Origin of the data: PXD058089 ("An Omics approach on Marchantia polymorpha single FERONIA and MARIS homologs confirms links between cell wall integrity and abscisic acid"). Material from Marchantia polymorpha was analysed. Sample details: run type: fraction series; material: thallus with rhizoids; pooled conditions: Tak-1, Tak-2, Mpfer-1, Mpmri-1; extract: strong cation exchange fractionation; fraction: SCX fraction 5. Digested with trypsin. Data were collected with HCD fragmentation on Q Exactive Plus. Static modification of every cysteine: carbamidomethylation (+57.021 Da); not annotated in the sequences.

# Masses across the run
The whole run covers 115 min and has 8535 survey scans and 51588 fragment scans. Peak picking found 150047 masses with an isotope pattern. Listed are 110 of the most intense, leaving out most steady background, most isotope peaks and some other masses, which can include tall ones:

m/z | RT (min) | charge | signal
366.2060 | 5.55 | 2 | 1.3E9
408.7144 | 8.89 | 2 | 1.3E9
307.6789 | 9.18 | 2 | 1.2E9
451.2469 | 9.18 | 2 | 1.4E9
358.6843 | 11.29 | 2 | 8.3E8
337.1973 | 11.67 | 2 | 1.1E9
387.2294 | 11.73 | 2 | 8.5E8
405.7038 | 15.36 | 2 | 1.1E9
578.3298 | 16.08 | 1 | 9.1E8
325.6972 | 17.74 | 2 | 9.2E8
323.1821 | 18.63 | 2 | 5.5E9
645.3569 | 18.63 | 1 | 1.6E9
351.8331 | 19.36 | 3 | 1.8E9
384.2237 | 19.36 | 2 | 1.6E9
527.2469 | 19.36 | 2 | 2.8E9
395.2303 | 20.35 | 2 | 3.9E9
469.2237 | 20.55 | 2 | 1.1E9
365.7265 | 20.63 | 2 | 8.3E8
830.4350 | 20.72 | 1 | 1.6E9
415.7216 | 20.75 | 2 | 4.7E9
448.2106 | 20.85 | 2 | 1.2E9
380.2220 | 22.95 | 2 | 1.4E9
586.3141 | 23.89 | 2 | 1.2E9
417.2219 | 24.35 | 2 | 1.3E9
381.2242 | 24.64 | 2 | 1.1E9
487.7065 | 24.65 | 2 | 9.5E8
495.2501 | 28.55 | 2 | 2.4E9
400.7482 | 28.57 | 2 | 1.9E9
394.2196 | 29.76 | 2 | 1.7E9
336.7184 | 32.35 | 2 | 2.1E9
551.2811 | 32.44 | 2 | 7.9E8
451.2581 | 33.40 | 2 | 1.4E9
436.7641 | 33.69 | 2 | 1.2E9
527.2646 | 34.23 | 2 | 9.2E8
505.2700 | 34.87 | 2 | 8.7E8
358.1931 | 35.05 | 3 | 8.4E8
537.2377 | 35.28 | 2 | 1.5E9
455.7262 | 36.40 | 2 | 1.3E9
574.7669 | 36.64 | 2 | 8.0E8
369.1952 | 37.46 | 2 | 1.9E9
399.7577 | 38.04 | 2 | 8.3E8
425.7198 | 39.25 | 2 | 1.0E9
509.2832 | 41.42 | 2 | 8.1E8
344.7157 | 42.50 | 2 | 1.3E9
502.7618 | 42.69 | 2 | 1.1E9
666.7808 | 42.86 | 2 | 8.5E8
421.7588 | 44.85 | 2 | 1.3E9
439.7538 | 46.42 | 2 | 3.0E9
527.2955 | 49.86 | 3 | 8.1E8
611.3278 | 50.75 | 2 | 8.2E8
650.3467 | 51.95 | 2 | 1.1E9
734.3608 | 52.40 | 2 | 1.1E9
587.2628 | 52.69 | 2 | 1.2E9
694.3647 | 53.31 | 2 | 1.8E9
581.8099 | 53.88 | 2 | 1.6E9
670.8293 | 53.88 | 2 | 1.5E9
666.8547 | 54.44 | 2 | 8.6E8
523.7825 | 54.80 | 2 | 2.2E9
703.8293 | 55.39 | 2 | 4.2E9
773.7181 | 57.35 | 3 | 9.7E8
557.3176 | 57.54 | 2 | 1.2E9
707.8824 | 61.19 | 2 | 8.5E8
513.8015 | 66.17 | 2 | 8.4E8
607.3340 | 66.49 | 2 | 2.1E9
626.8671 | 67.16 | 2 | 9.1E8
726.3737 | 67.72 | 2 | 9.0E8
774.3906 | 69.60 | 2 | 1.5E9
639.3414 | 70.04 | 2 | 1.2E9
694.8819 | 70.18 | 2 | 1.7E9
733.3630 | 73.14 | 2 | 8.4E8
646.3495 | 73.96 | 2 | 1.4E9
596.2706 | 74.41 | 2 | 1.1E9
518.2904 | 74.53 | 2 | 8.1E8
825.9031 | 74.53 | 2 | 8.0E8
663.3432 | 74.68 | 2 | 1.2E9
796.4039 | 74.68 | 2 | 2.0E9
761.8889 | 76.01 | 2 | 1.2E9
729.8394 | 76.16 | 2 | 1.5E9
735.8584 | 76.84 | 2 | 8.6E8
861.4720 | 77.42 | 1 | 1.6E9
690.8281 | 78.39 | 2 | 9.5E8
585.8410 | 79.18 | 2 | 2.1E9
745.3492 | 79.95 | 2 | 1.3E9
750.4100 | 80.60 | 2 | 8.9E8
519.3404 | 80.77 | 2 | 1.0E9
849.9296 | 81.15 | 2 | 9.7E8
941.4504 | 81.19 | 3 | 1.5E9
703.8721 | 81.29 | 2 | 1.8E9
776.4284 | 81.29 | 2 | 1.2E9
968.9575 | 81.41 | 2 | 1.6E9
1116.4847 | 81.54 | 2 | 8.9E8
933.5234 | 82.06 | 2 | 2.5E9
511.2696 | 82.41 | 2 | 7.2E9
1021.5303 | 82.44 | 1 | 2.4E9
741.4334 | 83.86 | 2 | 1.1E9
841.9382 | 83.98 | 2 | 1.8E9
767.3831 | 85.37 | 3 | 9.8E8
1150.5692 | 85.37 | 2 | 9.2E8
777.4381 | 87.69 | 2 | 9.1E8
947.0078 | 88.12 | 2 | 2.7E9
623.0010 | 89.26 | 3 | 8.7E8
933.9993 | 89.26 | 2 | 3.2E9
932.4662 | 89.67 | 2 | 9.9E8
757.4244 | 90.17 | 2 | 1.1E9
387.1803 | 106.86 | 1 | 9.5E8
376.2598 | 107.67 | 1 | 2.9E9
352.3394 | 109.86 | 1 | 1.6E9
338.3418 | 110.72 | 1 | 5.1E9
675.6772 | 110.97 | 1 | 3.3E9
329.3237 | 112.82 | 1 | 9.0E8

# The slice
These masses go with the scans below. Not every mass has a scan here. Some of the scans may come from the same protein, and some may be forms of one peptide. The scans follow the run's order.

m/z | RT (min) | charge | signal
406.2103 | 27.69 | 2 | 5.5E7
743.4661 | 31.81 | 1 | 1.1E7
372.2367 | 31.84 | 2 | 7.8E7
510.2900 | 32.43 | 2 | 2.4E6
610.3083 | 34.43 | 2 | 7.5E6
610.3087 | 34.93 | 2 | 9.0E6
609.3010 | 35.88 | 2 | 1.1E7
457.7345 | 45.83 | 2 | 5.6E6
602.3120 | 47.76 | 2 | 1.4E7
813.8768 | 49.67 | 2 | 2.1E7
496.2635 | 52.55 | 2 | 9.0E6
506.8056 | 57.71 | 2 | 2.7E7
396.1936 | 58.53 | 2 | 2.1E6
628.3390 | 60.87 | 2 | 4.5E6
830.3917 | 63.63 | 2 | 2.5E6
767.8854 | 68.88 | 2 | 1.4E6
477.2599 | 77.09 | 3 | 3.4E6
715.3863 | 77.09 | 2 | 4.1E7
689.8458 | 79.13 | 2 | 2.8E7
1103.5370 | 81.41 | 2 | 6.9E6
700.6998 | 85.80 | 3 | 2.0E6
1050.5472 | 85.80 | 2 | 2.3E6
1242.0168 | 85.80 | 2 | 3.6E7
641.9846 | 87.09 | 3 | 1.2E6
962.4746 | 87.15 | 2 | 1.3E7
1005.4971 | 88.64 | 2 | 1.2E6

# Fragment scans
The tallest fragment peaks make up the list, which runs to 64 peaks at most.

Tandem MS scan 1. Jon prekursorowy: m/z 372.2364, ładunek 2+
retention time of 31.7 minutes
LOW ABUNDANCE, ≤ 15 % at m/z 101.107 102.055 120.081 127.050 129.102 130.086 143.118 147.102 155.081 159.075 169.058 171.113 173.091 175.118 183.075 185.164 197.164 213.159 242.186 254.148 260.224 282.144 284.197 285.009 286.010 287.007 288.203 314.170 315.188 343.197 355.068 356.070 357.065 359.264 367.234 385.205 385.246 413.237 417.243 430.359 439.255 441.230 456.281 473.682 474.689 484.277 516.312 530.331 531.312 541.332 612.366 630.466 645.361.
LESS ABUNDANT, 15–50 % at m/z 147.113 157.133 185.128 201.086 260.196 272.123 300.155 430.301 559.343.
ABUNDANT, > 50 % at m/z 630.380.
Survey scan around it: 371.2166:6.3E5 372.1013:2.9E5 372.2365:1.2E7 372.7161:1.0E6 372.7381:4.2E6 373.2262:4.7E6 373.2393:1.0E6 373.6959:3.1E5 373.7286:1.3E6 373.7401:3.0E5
Plausible peptides:
1) IAEAVIK (0.99)
Protein: Malic enzyme (AXG93_473s1040, A0A176W3M0)
Interpreted peaks: immonium K at 101.11; immonium E at 102.06; y1-H2O at 129.10; y1-NH3 at 130.09; int. AV-CO at 143.12; y1 at 147.11; a2 at 157.13; int. AV at 171.11; int. AE-CO at 173.09; int. AE-H2O at 183.08; b2 at 185.13; int. VI-CO at 185.16; int. AE at 201.09; int. VI at 213.16; y2-H2O at 242.19; y2 at 260.20; int. AEA at 272.12; int. EAV-H2O at 282.14; int. AVI at 284.20; int. EAV at 300.16; b3 at 314.17; y3 at 359.26; b4 at 385.21; int. EAVI at 413.24; y4 at 430.30; a5 at 456.28; b5 at 484.28; y5-H2O at 541.33; y5 at 559.34; y6-H2O at 612.37; y6 at 630.38

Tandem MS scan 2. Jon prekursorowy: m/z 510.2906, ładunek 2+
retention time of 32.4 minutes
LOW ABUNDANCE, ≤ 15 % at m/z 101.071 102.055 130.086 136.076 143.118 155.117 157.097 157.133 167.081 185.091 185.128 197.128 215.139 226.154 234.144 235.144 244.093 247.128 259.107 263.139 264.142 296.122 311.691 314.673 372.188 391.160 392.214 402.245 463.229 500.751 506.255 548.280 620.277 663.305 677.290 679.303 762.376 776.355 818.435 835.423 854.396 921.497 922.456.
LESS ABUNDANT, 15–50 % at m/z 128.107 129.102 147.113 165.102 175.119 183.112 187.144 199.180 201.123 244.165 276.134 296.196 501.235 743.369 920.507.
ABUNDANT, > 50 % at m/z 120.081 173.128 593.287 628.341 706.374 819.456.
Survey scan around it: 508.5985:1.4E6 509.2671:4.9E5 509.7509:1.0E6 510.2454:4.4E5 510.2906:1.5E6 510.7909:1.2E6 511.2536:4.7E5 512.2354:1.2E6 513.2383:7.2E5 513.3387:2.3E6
Plausible peptides:
1) VTLISNSASK (0.99)
Protein: Dirigent protein (Mp_5g18400, A0AAF6BJQ4)
Interpreted peaks: y1-H2O at 129.10; y1-NH3 at 130.09; y1 at 147.11; a2 at 173.13; b2-H2O at 183.11; b2 at 201.12; y2 at 234.14; b3-H2O at 296.20; y4 at 392.21; y5 at 506.26; y6 at 593.29; y7 at 706.37; y8 at 819.46; y9 at 920.51
Probable co-eluting peptide: FQDPEVQR [z=2] - y1 at 175.12; b2 at 276.13; b3 at 391.16; y3 at 402.25; y5 at 628.34; y6 at 743.37

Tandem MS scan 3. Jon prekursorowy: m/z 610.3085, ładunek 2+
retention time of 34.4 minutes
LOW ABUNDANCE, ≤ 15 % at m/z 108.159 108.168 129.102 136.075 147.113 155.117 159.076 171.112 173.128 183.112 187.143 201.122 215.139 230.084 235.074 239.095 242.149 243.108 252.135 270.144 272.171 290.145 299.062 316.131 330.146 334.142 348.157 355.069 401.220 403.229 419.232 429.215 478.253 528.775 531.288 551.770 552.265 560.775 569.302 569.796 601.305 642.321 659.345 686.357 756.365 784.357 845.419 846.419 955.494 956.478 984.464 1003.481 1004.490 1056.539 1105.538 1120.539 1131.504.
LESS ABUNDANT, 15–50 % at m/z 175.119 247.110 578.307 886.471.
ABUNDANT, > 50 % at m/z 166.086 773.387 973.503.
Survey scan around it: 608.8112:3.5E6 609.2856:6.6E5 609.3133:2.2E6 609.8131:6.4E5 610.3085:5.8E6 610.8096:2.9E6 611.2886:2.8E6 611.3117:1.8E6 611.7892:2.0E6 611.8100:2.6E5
Plausible peptides:
1) VM[Oxidation]SINQQIDR (0.99)
Protein: Malic enzyme (AXG93_473s1040, A0A176W3M0)
Interpreted peaks: int. SI-CO at 173.13; y1 at 175.12; b2-CH4SO at 183.11; int. SI at 201.12; int. M[Oxidation]S at 235.07; int. QI at 242.15; int. NQ at 243.11; b2 at 247.11; b3-CH4SO at 270.14; y2 at 290.15; b3-H2O at 316.13; int. M[Oxidation]SI-H2O at 330.15; b3 at 334.14; int. M[Oxidation]SI at 348.16; y3 at 403.23; b4-H2O at 429.22; y8-H2O++ at 478.25; y9-CH4SO++ at 528.78; y4 at 531.29; y9-H2O++ at 551.77; y9-NH3++ at 552.27; y9++ at 560.78; precursor-CH4SO++ at 578.31; precursor-H2O++ at 601.31; y5-NH3 at 642.32; y5 at 659.35; y6-NH3 at 756.37; y6 at 773.39; y7 at 886.47; y8-H2O at 955.49; y8-NH3 at 956.48; y8 at 973.50; y9-CH4SO at 1056.54; y9 at 1120.54

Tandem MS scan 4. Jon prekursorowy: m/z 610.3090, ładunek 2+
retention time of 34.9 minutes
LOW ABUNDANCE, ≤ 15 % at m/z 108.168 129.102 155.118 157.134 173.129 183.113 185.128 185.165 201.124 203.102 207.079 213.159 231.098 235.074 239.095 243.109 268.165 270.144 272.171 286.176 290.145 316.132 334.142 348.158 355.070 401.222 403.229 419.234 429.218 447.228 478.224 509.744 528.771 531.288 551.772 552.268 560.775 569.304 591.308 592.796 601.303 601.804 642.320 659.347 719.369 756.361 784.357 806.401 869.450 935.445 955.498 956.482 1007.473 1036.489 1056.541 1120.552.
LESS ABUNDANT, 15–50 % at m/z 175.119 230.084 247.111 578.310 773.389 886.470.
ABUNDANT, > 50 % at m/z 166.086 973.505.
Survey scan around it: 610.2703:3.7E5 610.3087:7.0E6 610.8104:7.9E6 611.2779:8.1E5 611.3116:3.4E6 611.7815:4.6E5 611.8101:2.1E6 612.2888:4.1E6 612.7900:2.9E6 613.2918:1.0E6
The same precursor as scan 3. Recurring here: that scan's y2, y3, y4, y5, y6, y7, y8 and y9++.
Plausible peptides:
1) VM[Oxidation]SINQQIDR (0.99)
Protein: Malic enzyme (AXG93_473s1040, A0A176W3M0)
Interpreted peaks: int. SI-CO at 173.13; y1 at 175.12; b2-CH4SO at 183.11; int. SI at 201.12; int. M[Oxidation]S-CO at 207.08; int. M[Oxidation]S at 235.07; int. NQ at 243.11; b2 at 247.11; b3-CH4SO at 270.14; y2 at 290.15; b3-H2O at 316.13; b3 at 334.14; int. M[Oxidation]SI at 348.16; y3 at 403.23; a4 at 419.23; b4-H2O at 429.22; b4 at 447.23; y9-CH4SO++ at 528.77; y4 at 531.29; y9-H2O++ at 551.77; y9++ at 560.78; precursor-CH4SO++ at 578.31; precursor-H2O++ at 601.30; precursor-H2O++ isotope at 601.80; y5-NH3 at 642.32; y5 at 659.35; y6-NH3 at 756.36; y6 at 773.39; y7-NH3 at 869.45; y7 at 886.47; y8-H2O at 955.50; y8-NH3 at 956.48; y8 at 973.51; y9-CH4SO at 1056.54

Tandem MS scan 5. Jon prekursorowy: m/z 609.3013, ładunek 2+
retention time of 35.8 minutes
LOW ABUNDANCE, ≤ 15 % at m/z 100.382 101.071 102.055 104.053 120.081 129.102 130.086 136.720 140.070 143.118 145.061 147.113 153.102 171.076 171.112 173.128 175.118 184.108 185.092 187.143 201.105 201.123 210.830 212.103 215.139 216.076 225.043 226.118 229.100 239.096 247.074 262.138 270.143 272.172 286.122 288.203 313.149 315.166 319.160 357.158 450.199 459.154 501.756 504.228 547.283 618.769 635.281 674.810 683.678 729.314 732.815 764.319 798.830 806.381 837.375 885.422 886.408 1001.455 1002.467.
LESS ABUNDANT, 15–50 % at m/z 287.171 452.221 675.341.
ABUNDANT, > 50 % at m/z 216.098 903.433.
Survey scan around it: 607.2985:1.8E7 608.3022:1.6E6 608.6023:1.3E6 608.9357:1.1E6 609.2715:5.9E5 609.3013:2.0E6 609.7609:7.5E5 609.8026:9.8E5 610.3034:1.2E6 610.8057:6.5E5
Plausible peptides:
1) SGAVPMGATAAER (0.98)
Protein: Aminomethyltransferase folate-binding domain-containing protein (AXG93_1615s1060, A0A176VVK8)
Interpreted peaks: immonium E at 102.06; immonium M at 104.05; int. AV-CO at 143.12; b2 at 145.06; int. AV at 171.11; y1 at 175.12; int. PM-CO at 201.11; b3 at 216.10; int. PM at 229.10; int. PMG at 286.12; a4 at 287.17; b4 at 315.17; int. PMGA at 357.16; y9++ at 452.22; y10++ at 501.76; y5 at 547.28; y7 at 675.34; y8 at 806.38; y9-H2O at 885.42; y9-NH3 at 886.41; y9 at 903.43

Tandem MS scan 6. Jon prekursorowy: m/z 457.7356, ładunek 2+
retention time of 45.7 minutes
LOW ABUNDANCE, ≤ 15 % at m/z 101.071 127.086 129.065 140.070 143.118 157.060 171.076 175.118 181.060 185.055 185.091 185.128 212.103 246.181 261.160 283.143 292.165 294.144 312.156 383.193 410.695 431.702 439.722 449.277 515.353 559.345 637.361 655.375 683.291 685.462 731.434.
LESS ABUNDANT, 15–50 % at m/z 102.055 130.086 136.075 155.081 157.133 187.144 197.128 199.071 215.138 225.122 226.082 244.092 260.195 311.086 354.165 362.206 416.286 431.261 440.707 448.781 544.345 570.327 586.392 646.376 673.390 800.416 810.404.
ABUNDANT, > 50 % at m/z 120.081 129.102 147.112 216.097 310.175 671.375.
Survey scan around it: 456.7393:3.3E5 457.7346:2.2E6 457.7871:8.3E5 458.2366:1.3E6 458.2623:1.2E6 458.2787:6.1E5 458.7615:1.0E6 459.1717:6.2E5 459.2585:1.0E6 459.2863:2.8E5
Plausible peptides:
1) NETLFYK (0.90)
Protein: Malic enzyme (AXG93_473s1040, A0A176W3M0)
Interpreted peaks: immonium E at 102.06; immonium F at 120.08; y1-H2O at 129.10; y1-NH3 at 130.09; immonium Y at 136.08; y1 at 147.11; a2 at 216.10; b2-H2O at 226.08; b2 at 244.09; y2-H2O at 292.17; y2 at 310.18; int. TLF at 362.21; y4 at 570.33; y5 at 671.38; y6 at 800.42

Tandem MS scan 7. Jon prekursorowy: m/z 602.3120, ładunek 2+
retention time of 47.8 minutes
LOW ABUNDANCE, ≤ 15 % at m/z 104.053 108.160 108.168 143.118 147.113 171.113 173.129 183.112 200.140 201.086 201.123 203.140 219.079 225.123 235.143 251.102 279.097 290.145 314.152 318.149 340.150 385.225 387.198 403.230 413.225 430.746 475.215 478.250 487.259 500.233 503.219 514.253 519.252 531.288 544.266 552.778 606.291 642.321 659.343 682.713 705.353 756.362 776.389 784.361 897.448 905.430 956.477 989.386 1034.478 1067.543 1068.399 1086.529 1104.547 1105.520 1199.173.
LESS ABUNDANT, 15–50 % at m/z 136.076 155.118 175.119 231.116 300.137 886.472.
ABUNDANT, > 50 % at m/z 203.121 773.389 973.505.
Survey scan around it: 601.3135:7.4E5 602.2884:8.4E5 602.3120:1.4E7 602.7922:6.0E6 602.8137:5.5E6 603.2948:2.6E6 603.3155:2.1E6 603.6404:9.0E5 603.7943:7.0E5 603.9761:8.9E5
Relative to scan 3, the neutral mass is about 15.99 Da lighter. Recurring here: that scan's y1, y2, y3, y4, y5, y6, y7 and y8. Shifted by that mass, divided by the ion's charge: scan 3's b2 to 231.12, b3 to 318.15, y9 to 1104.55, y9++ to 552.78.
Plausible peptides:
1) VMSINQQIDR (0.99)
Protein: Malic enzyme (AXG93_473s1040, A0A176W3M0)
Interpreted peaks: immonium M at 104.05; int. SI-CO at 173.13; y1 at 175.12; int. SI-H2O at 183.11; int. SI at 201.12; a2 at 203.12; int. MS at 219.08; b2 at 231.12; y2 at 290.15; b3-H2O at 300.14; b3 at 318.15; y6++ at 387.20; y3 at 403.23; b4-H2O at 413.23; y8-H2O++ at 478.25; y8++ at 487.26; y4 at 531.29; y9-NH3++ at 544.27; y9++ at 552.78; y5-NH3 at 642.32; y5 at 659.34; y6-NH3 at 756.36; y6 at 773.39; b7-NH3 at 784.36; y7 at 886.47; b8-NH3 at 897.45; y8-NH3 at 956.48; y8 at 973.51; y9-H2O at 1086.53; y9 at 1104.55

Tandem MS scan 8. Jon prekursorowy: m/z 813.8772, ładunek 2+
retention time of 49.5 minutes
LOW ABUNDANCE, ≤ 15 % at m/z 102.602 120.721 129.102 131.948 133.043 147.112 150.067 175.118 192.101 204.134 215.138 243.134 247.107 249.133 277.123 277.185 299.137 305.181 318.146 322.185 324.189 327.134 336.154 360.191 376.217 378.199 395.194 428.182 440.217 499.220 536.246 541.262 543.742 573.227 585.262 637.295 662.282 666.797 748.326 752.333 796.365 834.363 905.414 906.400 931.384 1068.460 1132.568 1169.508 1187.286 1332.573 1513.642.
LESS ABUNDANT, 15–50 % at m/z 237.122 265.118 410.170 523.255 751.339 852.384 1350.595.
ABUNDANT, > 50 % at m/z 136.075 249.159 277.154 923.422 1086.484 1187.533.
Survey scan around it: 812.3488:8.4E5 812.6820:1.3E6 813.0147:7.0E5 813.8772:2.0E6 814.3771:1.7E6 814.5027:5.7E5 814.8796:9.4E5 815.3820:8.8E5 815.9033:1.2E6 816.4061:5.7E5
Plausible peptides:
1) IYYTYATNTCATGK (0.99)
Protein: SCP domain-containing protein (AXG93_593s1120, A0A176WRP1)
Interpreted peaks: y1-H2O at 129.10; immonium C(cam) at 133.04; immonium Y at 136.08; y1 at 147.11; y2 at 204.13; int. YT-CO at 237.12; int. YT-H2O at 247.11; a2 at 249.16; int. YT at 265.12; b2 at 277.15; int. YY-CO at 299.14; y3 at 305.18; int. TYA-H2O at 318.15; int. YY at 327.13; int. TYA at 336.15; y4 at 376.22; int. YYT-H2O at 410.17; int. YYT at 428.18; b3 at 440.22; int. YTYA at 499.22; b4-H2O at 523.26; y5 at 536.25; b4 at 541.26; y10++ at 543.74; y11-H2O++ at 585.26; y6 at 637.30; y12-H2O++ at 666.80; y13-H2O++ at 748.33; y7 at 751.34; y8 at 852.38; y9-H2O at 905.41; y9-NH3 at 906.40; y9 at 923.42; y10 at 1086.48; y11 at 1187.53; y12-H2O at 1332.57; y12 at 1350.60

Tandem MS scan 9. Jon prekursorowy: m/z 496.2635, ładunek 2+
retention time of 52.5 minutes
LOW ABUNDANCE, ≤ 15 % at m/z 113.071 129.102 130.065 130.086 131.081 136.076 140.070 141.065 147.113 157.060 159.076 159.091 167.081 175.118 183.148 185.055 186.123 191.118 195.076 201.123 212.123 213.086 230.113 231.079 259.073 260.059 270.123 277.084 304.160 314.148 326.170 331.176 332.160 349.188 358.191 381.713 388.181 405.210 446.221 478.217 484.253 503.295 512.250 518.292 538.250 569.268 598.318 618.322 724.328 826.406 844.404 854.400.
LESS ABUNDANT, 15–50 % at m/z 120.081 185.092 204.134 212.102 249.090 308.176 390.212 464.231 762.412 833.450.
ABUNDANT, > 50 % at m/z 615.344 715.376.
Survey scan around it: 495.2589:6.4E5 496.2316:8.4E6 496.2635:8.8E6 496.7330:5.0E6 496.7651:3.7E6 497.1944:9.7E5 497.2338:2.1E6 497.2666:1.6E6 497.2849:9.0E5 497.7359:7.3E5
Plausible peptides:
1) GTAFPLTER (0.99)
Protein: Malic enzyme (AXG93_473s1040, A0A176W3M0)
Interpreted peaks: immonium F at 120.08; a2 at 131.08; b2-H2O at 141.07; b2 at 159.08; y1 at 175.12; b3-H2O at 212.10; b3 at 230.11; y2 at 304.16; y5++ at 308.18; y6++ at 381.71; y3-NH3 at 388.18; y3 at 405.21; y4 at 518.29; y5-NH3 at 598.32; y5 at 615.34; y6 at 762.41; y7 at 833.45
Probable co-eluting peptide: M[Oxidation]EPDLWGK [z=2] - y1 at 147.11; y2 at 204.13; b2 at 277.08; y3 at 390.21; y4 at 503.30; y5 at 618.32; y6 at 715.38

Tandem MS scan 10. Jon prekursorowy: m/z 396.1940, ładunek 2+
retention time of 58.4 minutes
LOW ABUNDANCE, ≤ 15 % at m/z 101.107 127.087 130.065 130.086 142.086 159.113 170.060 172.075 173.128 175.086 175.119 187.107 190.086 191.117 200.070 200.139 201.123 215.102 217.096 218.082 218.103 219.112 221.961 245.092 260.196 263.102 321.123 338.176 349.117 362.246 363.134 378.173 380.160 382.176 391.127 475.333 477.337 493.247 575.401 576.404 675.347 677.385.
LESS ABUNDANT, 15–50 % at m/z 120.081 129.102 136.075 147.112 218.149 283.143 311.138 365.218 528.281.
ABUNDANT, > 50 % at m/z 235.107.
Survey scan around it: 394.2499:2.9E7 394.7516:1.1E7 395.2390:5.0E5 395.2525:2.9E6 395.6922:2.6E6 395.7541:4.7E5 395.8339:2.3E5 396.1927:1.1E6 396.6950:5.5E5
Plausible peptides: unassigned

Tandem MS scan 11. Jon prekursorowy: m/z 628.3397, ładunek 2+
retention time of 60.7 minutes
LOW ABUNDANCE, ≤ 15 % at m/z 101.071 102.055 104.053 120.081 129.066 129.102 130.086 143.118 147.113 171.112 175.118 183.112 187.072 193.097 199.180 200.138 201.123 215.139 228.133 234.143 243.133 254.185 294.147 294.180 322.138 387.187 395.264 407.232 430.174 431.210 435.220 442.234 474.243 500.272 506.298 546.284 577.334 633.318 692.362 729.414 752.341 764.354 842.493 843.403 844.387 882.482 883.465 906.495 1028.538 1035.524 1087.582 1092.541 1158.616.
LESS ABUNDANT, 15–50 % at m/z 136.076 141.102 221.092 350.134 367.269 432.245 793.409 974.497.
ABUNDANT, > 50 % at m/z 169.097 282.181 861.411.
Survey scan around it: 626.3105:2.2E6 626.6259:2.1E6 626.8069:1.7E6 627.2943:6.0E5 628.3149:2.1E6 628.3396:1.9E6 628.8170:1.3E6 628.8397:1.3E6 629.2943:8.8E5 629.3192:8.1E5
Plausible peptides:
1) PAILPMSNPTSK (0.99)
Protein: Malic enzyme (AXG93_473s1040, A0A176W3M0)
Interpreted peaks: immonium M at 104.05; y1-H2O at 129.10; y1-NH3 at 130.09; a2 at 141.10; y1 at 147.11; b2 at 169.10; y2 at 234.14; a3 at 254.19; b3 at 282.18; a4 at 367.27; b4 at 395.26; int. PMSN at 430.17; y8++ at 431.21; y4 at 432.25; y5 at 546.28; y6 at 633.32; y7 at 764.35; y8-H2O at 843.40; y8-NH3 at 844.39; y8 at 861.41; y9 at 974.50; y10 at 1087.58; b11-NH3 at 1092.54; y11 at 1158.62

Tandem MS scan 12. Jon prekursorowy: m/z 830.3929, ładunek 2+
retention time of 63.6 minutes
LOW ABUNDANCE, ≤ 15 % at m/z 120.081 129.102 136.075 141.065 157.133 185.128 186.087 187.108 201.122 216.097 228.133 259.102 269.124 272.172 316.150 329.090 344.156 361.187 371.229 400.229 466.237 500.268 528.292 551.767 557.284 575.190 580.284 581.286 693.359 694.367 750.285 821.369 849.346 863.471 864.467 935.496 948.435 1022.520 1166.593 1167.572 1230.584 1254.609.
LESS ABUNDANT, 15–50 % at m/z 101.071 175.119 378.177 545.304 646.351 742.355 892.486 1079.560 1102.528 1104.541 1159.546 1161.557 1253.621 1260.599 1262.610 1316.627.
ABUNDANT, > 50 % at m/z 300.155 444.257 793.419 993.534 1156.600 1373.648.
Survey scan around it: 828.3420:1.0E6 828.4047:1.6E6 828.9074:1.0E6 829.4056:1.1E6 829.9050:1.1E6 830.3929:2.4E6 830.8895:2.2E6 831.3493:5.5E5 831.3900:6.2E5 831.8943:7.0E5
Plausible peptides:
1) ASQGCYTVFTTPTAR (0.99)
Protein: Aminomethyltransferase folate-binding domain-containing protein (AXG93_1615s1060, A0A176VVK8)
Interpreted peaks: immonium Q at 101.07; immonium F at 120.08; immonium Y at 136.08; b2-H2O at 141.07; y1 at 175.12; int. QG at 186.09; int. TV at 201.12; int. SQ at 216.10; b3-H2O at 269.12; int. TTP at 300.16; b4 at 344.16; y4 at 444.26; y5 at 545.30; y6 at 646.35; y13-H2O++ at 742.36; b7-H2O at 750.29; y7 at 793.42; b8-H2O at 849.35; y8 at 892.49; y9 at 993.53; y10 at 1156.60; y11 at 1316.63; y12 at 1373.65

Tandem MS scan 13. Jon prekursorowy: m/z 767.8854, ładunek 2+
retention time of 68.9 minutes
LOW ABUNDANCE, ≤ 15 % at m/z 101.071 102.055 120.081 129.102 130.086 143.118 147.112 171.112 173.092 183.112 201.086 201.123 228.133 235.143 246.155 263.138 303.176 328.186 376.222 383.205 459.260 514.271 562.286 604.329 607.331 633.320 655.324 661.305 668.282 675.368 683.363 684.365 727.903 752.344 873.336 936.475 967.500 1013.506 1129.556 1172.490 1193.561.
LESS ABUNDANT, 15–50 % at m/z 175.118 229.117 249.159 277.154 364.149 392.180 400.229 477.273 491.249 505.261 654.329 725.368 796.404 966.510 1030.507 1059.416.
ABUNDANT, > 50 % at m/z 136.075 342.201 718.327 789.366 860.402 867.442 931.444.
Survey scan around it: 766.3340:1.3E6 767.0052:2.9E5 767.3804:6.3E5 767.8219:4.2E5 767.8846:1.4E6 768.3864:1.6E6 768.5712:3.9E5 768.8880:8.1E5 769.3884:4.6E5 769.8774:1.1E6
Plausible peptides:
1) LDLYVAAAGM[Oxidation]NPQR (0.99)
Protein: Malic enzyme (AXG93_473s1040, A0A176W3M0)
Interpreted peaks: immonium Q at 101.07; immonium Y at 136.08; int. VA-CO at 143.12; int. VA at 171.11; y1 at 175.12; a2 at 201.12; b2 at 229.12; int. YV-CO at 235.14; int. LY-CO at 249.16; int. YV at 263.14; int. LY at 277.15; y2 at 303.18; b3 at 342.20; int. LYV at 376.22; y3-NH3 at 383.21; int. DLY at 392.18; y3 at 400.23; int. DLYV at 491.25; b4 at 505.26; y4 at 514.27; b5 at 604.33; y6-CH4SO at 654.33; y5 at 661.31; b6 at 675.37; y6 at 718.33; y7-CH4SO at 725.37; y7 at 789.37; y8-CH4SO at 796.40; y8 at 860.40; y9-CH4SO at 867.44; y9 at 931.44; y10-CH4SO at 966.51; y10 at 1030.51; y11 at 1193.56

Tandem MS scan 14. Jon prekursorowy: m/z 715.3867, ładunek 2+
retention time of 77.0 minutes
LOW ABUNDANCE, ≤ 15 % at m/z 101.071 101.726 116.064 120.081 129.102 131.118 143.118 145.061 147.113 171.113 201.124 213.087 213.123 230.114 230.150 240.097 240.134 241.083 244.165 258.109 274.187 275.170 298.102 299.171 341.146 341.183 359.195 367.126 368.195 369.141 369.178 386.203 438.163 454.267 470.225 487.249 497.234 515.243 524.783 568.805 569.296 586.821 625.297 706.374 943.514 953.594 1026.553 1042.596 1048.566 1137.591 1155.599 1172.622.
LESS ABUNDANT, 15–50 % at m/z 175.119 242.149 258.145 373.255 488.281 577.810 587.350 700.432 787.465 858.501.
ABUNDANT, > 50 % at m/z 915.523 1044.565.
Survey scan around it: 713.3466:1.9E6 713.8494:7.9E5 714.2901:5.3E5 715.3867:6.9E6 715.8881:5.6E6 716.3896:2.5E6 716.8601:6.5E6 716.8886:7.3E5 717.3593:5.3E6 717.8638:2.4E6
Plausible peptides:
1) SGLQEGASLVDVVR (0.99)
Protein: Malic enzyme (AXG93_473s1040, A0A176W3M0)
Interpreted peaks: immonium Q at 101.07; int. GL-CO at 143.12; b2 at 145.06; int. GL at 171.11; y1 at 175.12; int. SL at 201.12; int. QE-CO at 230.11; a3 at 230.15; int. QE-H2O at 240.10; b3-H2O at 240.13; int. LQ at 242.15; int. QE at 258.11; b3 at 258.15; y2 at 274.19; int. GLQ at 299.17; b4-H2O at 368.20; b4-NH3 at 369.18; y3 at 373.26; b4 at 386.20; a5 at 487.25; y4 at 488.28; b5-H2O at 497.23; b5 at 515.24; y11-H2O++ at 577.81; y11++ at 586.82; y5 at 587.35; b7-H2O at 625.30; y6 at 700.43; precursor-H2O++ at 706.37; y7 at 787.47; y8 at 858.50; y9 at 915.52; y10-H2O at 1026.55; y10 at 1044.57; y11-NH3 at 1155.60; y11 at 1172.62

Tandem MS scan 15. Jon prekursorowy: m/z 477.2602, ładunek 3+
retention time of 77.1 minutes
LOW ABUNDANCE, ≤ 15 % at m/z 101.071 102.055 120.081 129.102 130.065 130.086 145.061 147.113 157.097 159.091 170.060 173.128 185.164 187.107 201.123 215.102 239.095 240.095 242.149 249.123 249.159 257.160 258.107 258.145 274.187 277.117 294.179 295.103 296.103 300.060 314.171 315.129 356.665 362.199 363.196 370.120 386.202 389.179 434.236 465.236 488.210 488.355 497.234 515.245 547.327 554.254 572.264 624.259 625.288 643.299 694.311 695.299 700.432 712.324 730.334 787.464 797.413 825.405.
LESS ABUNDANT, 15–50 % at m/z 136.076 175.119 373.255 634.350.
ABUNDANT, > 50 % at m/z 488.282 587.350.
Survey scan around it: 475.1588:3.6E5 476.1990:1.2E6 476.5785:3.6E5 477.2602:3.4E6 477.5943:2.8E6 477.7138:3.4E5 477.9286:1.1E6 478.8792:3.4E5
Same neutral mass as scan 14, in a different charge state and at about the same time. Shared peaks include that scan's b5, y1, y2, y3, y4, y5, y6 and y7.
Plausible peptides:
1) SGLQEGASLVDVVR (0.99)
Protein: Malic enzyme (AXG93_473s1040, A0A176W3M0)
Interpreted peaks: immonium Q at 101.07; immonium E at 102.06; b2 at 145.06; int. SL-CO at 173.13; y1 at 175.12; int. VD-CO at 187.11; int. SL at 201.12; int. VD at 215.10; int. QE-H2O at 240.10; int. LQ at 242.15; y2-NH3 at 257.16; int. QE at 258.11; b3 at 258.15; y2 at 274.19; y5++ at 294.18; int. VDV at 314.17; int. QEG at 315.13; y3 at 373.26; b4 at 386.20; y4 at 488.28; b5-H2O at 497.23; b5 at 515.25; b6-H2O at 554.25; b6 at 572.26; y5 at 587.35; b7-H2O at 625.29; y12-H2O++ at 634.35; b7 at 643.30; y6 at 700.43; b8-H2O at 712.32; b8 at 730.33; y7 at 787.46; b9-H2O at 825.41

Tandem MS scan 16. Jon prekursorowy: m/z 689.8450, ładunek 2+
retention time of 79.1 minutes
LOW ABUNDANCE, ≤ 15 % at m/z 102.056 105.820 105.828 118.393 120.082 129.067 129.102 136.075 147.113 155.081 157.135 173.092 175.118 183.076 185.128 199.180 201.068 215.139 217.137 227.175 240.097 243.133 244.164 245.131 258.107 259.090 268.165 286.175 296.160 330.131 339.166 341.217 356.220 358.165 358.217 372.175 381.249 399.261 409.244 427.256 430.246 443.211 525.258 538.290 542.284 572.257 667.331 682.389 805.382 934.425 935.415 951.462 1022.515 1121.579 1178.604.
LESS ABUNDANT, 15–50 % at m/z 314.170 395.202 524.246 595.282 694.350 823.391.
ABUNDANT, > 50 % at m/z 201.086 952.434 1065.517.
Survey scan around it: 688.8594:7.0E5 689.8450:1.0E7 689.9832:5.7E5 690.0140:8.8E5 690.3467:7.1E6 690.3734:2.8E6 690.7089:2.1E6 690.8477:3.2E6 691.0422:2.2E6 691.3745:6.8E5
Plausible peptides:
1) EAIIEEVAEGYR (0.99)
Protein: Malic enzyme (AXG93_473s1040, A0A176W3M0)
Interpreted peaks: a1 at 102.06; immonium Y at 136.08; int. AI-CO at 157.14; a2 at 173.09; y1 at 175.12; b2-H2O at 183.08; int. AI at 185.13; int. II-CO at 199.18; b2 at 201.09; int. IE-CO at 215.14; int. II at 227.18; int. AEG-H2O at 240.10; int. IE at 243.13; int. AEG at 258.11; int. EE at 259.09; a3 at 286.18; b3-H2O at 296.16; b3 at 314.17; y6-NH3++ at 339.17; int. IEE at 372.18; y3 at 395.20; a4 at 399.26; b4-H2O at 409.24; b4 at 427.26; y4 at 524.25; b5-H2O at 538.29; y5 at 595.28; b6-H2O at 667.33; y6 at 694.35; y7-H2O at 805.38; y7 at 823.39; y8-H2O at 934.43; y8-NH3 at 935.42; y8 at 952.43; y9 at 1065.52; y10 at 1178.60

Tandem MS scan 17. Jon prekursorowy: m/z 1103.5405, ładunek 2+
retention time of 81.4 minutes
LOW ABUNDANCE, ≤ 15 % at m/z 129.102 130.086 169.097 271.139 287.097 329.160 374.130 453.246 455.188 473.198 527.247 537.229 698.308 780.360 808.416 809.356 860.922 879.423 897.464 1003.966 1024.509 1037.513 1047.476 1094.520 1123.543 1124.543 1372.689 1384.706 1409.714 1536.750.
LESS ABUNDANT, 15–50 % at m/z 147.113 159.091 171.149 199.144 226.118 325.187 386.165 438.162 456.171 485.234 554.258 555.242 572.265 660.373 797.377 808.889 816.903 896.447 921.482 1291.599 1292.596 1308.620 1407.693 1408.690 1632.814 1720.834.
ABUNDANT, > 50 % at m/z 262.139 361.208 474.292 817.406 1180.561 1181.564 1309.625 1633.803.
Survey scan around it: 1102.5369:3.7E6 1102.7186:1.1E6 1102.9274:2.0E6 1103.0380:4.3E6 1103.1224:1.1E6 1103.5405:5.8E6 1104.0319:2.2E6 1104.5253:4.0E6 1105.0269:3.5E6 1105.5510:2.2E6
Plausible peptides:
1) VVGNDSPQVQGSDNFWLVDK isolated at M+2 (0.99)
Protein: Malic enzyme (AXG93_473s1040, A0A176W3M0)
Interpreted peaks: y1-H2O at 129.10; y1-NH3 at 130.09; y1 at 147.11; immonium W at 159.09; a2 at 171.15; b2 at 199.14; int. PQ at 226.12; y2 at 262.14; int. VGN at 271.14; int. GND at 287.10; int. PQV at 325.19; y3 at 361.21; int. GNDS at 374.13; int. VGND at 386.17; int. PQVQ at 453.25; y4 at 474.29; b5 at 485.23; b6-H2O at 554.26; b6-NH3 at 555.24; b6 at 572.27; y5 at 660.37; b8 at 797.38; y14++ at 816.90; y14++ isotope at 817.41; b9-NH3 at 879.42; b9 at 896.45; y7 at 921.48; b10 at 1024.51; y9 at 1123.54; y9 isotope at 1124.54; y10 at 1180.56; y10 isotope at 1181.56; y11-NH3 at 1291.60; y11-NH3 isotope at 1292.60; y11 at 1308.62; y11 isotope at 1309.63; y12 at 1407.69; y12 isotope at 1408.69; y14 at 1632.81

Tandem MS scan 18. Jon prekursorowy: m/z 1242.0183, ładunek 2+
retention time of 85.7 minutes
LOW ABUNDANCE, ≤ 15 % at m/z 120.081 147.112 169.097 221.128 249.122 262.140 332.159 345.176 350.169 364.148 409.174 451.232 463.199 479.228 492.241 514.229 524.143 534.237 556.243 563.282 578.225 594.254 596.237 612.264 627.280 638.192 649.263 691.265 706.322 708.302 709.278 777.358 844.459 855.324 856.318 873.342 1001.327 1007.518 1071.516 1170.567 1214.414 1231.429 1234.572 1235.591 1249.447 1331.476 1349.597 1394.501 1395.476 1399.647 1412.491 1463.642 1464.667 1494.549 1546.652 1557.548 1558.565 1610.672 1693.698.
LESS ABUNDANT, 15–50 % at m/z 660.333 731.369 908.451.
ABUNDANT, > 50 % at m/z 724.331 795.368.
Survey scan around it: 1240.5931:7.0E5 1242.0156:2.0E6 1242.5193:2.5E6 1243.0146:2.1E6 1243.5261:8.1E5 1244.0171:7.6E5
Plausible peptides: no reliable match

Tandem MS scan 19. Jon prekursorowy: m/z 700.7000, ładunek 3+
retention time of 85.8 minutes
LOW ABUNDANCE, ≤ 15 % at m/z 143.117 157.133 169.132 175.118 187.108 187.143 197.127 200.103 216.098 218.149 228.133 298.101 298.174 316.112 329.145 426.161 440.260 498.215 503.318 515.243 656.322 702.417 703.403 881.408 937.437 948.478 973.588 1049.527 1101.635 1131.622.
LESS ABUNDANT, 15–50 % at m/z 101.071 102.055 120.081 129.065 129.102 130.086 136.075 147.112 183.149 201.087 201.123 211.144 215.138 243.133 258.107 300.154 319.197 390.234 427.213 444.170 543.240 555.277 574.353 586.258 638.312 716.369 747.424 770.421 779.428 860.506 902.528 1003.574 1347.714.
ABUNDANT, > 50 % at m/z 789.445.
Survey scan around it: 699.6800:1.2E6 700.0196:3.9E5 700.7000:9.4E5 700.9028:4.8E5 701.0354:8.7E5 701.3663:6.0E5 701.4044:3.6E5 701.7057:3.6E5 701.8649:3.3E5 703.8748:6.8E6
Plausible peptides:
1) GAEADVPLSEQTISQALATAK (0.99)
Protein: Coatomer subunit zeta (Mp_1g05960, A0AAF6ALZ9)
Interpreted peaks: a2 at 101.07; immonium E at 102.06; b2 at 129.07; y1-H2O at 129.10; y1-NH3 at 130.09; y1 at 147.11; int. VP-CO at 169.13; int. PL-CO at 183.15; y4-NH3++ at 187.11; int. TI-CO at 187.14; int. VP at 197.13; int. QA at 200.10; int. AE at 201.09; y2-NH3 at 201.12; int. PL at 211.14; int. TI at 215.14; int. SQ at 216.10; y2 at 218.15; b3 at 258.11; int. EAD-H2O at 298.10; int. PLS at 298.17; int. EAD at 316.11; y3 at 319.20; b4 at 329.15; y4 at 390.23; b5-H2O at 426.16; b5 at 444.17; y5 at 503.32; a6 at 515.24; b6 at 543.24; int. PLSEQ at 555.28; y6 at 574.35; int. PLSEQT at 656.32; y7 at 702.42; y15-H2O++ at 770.42; y15++ at 779.43; y8 at 789.45; y9 at 902.53; y10 at 1003.57; y11 at 1131.62; y13 at 1347.71

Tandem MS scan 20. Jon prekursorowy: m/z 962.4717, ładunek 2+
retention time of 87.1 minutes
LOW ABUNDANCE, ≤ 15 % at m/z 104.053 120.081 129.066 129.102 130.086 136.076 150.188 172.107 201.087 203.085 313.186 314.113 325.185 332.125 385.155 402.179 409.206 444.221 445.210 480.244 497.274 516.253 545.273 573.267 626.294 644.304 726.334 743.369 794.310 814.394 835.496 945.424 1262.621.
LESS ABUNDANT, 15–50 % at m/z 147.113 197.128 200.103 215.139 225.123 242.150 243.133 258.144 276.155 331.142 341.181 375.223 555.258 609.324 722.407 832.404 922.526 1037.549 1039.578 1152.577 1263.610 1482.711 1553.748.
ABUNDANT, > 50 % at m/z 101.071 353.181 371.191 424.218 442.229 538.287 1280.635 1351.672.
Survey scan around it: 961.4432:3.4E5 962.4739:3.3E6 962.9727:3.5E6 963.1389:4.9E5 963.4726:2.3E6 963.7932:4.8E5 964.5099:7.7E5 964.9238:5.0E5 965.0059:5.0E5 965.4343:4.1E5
Plausible peptides:
1) ELQAMAQDDSILAYVEK (0.99)
Protein: Malic enzyme (AXG93_473s1040, A0A176W3M0)
Interpreted peaks: immonium Q at 101.07; immonium M at 104.05; y1-H2O at 129.10; y1-NH3 at 130.09; immonium Y at 136.08; y1 at 147.11; int. QA-CO at 172.11; int. QA at 200.10; int. AM at 203.09; a2 at 215.14; b2-H2O at 225.12; int. LQ at 242.15; b2 at 243.13; y2-H2O at 258.14; y2 at 276.16; int. LQA at 313.19; int. QAM at 331.14; b3-H2O at 353.18; b3 at 371.19; y3 at 375.22; int. QAMA at 402.18; b4-H2O at 424.22; b4 at 442.23; y4 at 538.29; a5 at 545.27; b5-H2O at 555.26; b5 at 573.27; y5 at 609.32; b6-H2O at 626.29; b6 at 644.30; y6 at 722.41; y15-H2O++ at 832.40; y7 at 835.50; y8 at 922.53; y9 at 1037.55; y10 at 1152.58; y11-H2O at 1262.62; y11-NH3 at 1263.61; y11 at 1280.64; y12 at 1351.67; y13 at 1482.71; y14 at 1553.75

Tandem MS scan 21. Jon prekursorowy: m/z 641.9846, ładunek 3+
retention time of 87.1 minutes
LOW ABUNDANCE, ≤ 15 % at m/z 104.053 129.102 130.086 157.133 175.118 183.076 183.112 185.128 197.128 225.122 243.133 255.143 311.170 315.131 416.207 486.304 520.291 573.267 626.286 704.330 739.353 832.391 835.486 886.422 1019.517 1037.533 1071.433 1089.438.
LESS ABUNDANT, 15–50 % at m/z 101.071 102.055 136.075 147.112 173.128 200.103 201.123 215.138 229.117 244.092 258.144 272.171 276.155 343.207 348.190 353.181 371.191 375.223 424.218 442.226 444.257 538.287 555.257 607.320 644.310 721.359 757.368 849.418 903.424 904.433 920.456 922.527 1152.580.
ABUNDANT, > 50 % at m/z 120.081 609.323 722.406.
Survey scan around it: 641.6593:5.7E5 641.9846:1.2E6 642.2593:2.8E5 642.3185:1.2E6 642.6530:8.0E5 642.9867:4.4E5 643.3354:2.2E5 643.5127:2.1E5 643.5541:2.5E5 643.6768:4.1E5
Same neutral mass as scan 20, in a different charge state and at about the same time. The peaks in common include that scan's y3, y4, y5, y6, y7, y8, y9 and y10.
Plausible peptides:
1) ELQAMAQDDSILAYVEK (0.99)
Protein: Malic enzyme (AXG93_473s1040, A0A176W3M0)
Interpreted peaks: immonium Q at 101.07; a1 at 102.06; immonium M at 104.05; y1-H2O at 129.10; y1-NH3 at 130.09; immonium Y at 136.08; y1 at 147.11; int. LA-CO at 157.13; int. SI-CO at 173.13; int. SI-H2O at 183.11; int. LA at 185.13; int. QA at 200.10; int. SI at 201.12; a2 at 215.14; b2-H2O at 225.12; int. VE at 229.12; b2 at 243.13; int. QD at 244.09; y2-H2O at 258.14; y2 at 276.16; int. AQD at 315.13; int. LAY at 348.19; b3-H2O at 353.18; b3 at 371.19; y3 at 375.22; b4-H2O at 424.22; b4 at 442.23; y4 at 538.29; b5-H2O at 555.26; b5 at 573.27; y5 at 609.32; b6-H2O at 626.29; b6 at 644.31; y6 at 722.41; y15-H2O++ at 832.39; y7 at 835.49; y8 at 922.53; y9 at 1037.53; b10-H2O at 1071.43; b10 at 1089.44; y10 at 1152.58

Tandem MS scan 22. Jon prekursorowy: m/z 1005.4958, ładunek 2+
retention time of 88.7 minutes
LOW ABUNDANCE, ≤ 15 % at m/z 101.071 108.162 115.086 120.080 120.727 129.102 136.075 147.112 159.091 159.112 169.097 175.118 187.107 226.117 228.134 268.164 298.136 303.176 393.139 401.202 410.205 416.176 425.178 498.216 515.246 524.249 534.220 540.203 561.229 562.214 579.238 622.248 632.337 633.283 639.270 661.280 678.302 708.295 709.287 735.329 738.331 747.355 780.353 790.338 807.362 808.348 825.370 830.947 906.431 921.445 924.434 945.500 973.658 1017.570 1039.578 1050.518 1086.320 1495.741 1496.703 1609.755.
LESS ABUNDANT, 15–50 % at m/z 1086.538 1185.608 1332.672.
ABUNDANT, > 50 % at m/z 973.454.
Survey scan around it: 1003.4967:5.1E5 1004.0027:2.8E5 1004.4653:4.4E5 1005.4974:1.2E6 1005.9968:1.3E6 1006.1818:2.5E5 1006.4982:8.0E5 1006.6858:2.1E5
Plausible peptides:
1) VSVDNYFVLPEDLSEQR (0.99)
Protein: U3 small nucleolar ribonucleoprotein protein MPP10 (MARPO_0077s0037, A0A2R6WLH2)
Interpreted peaks: immonium Q at 101.07; immonium F at 120.08; immonium Y at 136.08; a2 at 159.11; b2-H2O at 169.10; y1 at 175.12; b2 at 187.11; b3-H2O at 268.16; y2 at 303.18; int. DNY at 393.14; b4 at 401.20; int. YFV at 410.21; int. SVDN at 416.18; int. NYF at 425.18; b5-NH3 at 498.22; b5 at 515.25; int. NYFV at 524.25; int. DNYF at 540.20; y5 at 632.34; b6-NH3 at 661.28; b6 at 678.30; y6 at 747.36; b7-H2O at 807.36; b7-NH3 at 808.35; b7 at 825.37; b8-H2O at 906.43; b8 at 924.43; y8 at 973.45; y9 at 1086.54; y10 at 1185.61; y11 at 1332.67; y12 at 1495.74; y13 at 1609.76

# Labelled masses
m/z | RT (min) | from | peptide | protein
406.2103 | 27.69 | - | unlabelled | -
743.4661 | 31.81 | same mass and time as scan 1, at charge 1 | IAEAVIK | Malic enzyme (A0A176W3M0)
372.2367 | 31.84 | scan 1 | IAEAVIK | Malic enzyme (A0A176W3M0)
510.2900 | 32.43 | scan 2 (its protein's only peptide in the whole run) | VTLISNSASK | Dirigent protein (A0AAF6BJQ4) (rests on one peptide)
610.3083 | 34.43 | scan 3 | VM[Oxidation]SINQQIDR | Malic enzyme (A0A176W3M0)
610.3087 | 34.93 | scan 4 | VM[Oxidation]SINQQIDR | Malic enzyme (A0A176W3M0)
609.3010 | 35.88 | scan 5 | SGAVPMGATAAER | Aminomethyltransferase folate-binding domain-containing protein (A0A176VVK8)
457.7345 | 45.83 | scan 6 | NETLFYK | Malic enzyme (A0A176W3M0)
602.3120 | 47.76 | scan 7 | VMSINQQIDR | Malic enzyme (A0A176W3M0)
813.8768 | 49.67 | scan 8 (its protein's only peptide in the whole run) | IYYTYATNTCATGK | SCP domain-containing protein (A0A176WRP1) (rests on one peptide)
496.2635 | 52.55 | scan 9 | GTAFPLTER | Malic enzyme (A0A176W3M0)
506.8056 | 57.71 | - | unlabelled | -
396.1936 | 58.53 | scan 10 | unlabelled | -
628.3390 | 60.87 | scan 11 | PAILPMSNPTSK | Malic enzyme (A0A176W3M0)
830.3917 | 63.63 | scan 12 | ASQGCYTVFTTPTAR | Aminomethyltransferase folate-binding domain-containing protein (A0A176VVK8)
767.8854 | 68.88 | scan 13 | LDLYVAAAGM[Oxidation]NPQR | Malic enzyme (A0A176W3M0)
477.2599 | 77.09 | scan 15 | SGLQEGASLVDVVR | Malic enzyme (A0A176W3M0)
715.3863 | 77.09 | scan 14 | SGLQEGASLVDVVR | Malic enzyme (A0A176W3M0)
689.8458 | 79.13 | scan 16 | EAIIEEVAEGYR | Malic enzyme (A0A176W3M0)
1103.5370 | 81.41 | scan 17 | VVGNDSPQVQGSDNFWLVDK isolated at M+2 | Malic enzyme (A0A176W3M0)
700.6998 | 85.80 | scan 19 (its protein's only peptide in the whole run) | GAEADVPLSEQTISQALATAK | Coatomer subunit zeta (A0AAF6ALZ9) (rests on one peptide)
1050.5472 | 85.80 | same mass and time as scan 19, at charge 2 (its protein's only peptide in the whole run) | GAEADVPLSEQTISQALATAK | Coatomer subunit zeta (A0AAF6ALZ9) (rests on one peptide)
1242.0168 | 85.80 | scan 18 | unlabelled | -
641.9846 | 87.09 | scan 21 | ELQAMAQDDSILAYVEK | Malic enzyme (A0A176W3M0)
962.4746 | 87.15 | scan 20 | ELQAMAQDDSILAYVEK | Malic enzyme (A0A176W3M0)
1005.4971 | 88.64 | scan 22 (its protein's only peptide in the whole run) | VSVDNYFVLPEDLSEQR | U3 small nucleolar ribonucleoprotein protein MPP10 (A0A2R6WLH2) (rests on one peptide)

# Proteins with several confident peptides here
- Scans 1, 3, 4, 6, 7, 9, 11, 13, 14, 15, 16, 17, 20 and 21: 10 peptides of Malic enzyme (AXG93_473s1040, A0A176W3M0). These scans cover residues 59-67, 80-89, 124-130, 216-229, 364-383, 411-424, 457-468, 569-587 and 593-609 of its 623 residues.
- Scans 5 and 12: 2 peptides of Aminomethyltransferase folate-binding domain-containing protein (AXG93_1615s1060, A0A176VVK8). These scans cover residues 177-191 and 295-307 of its 437 residues.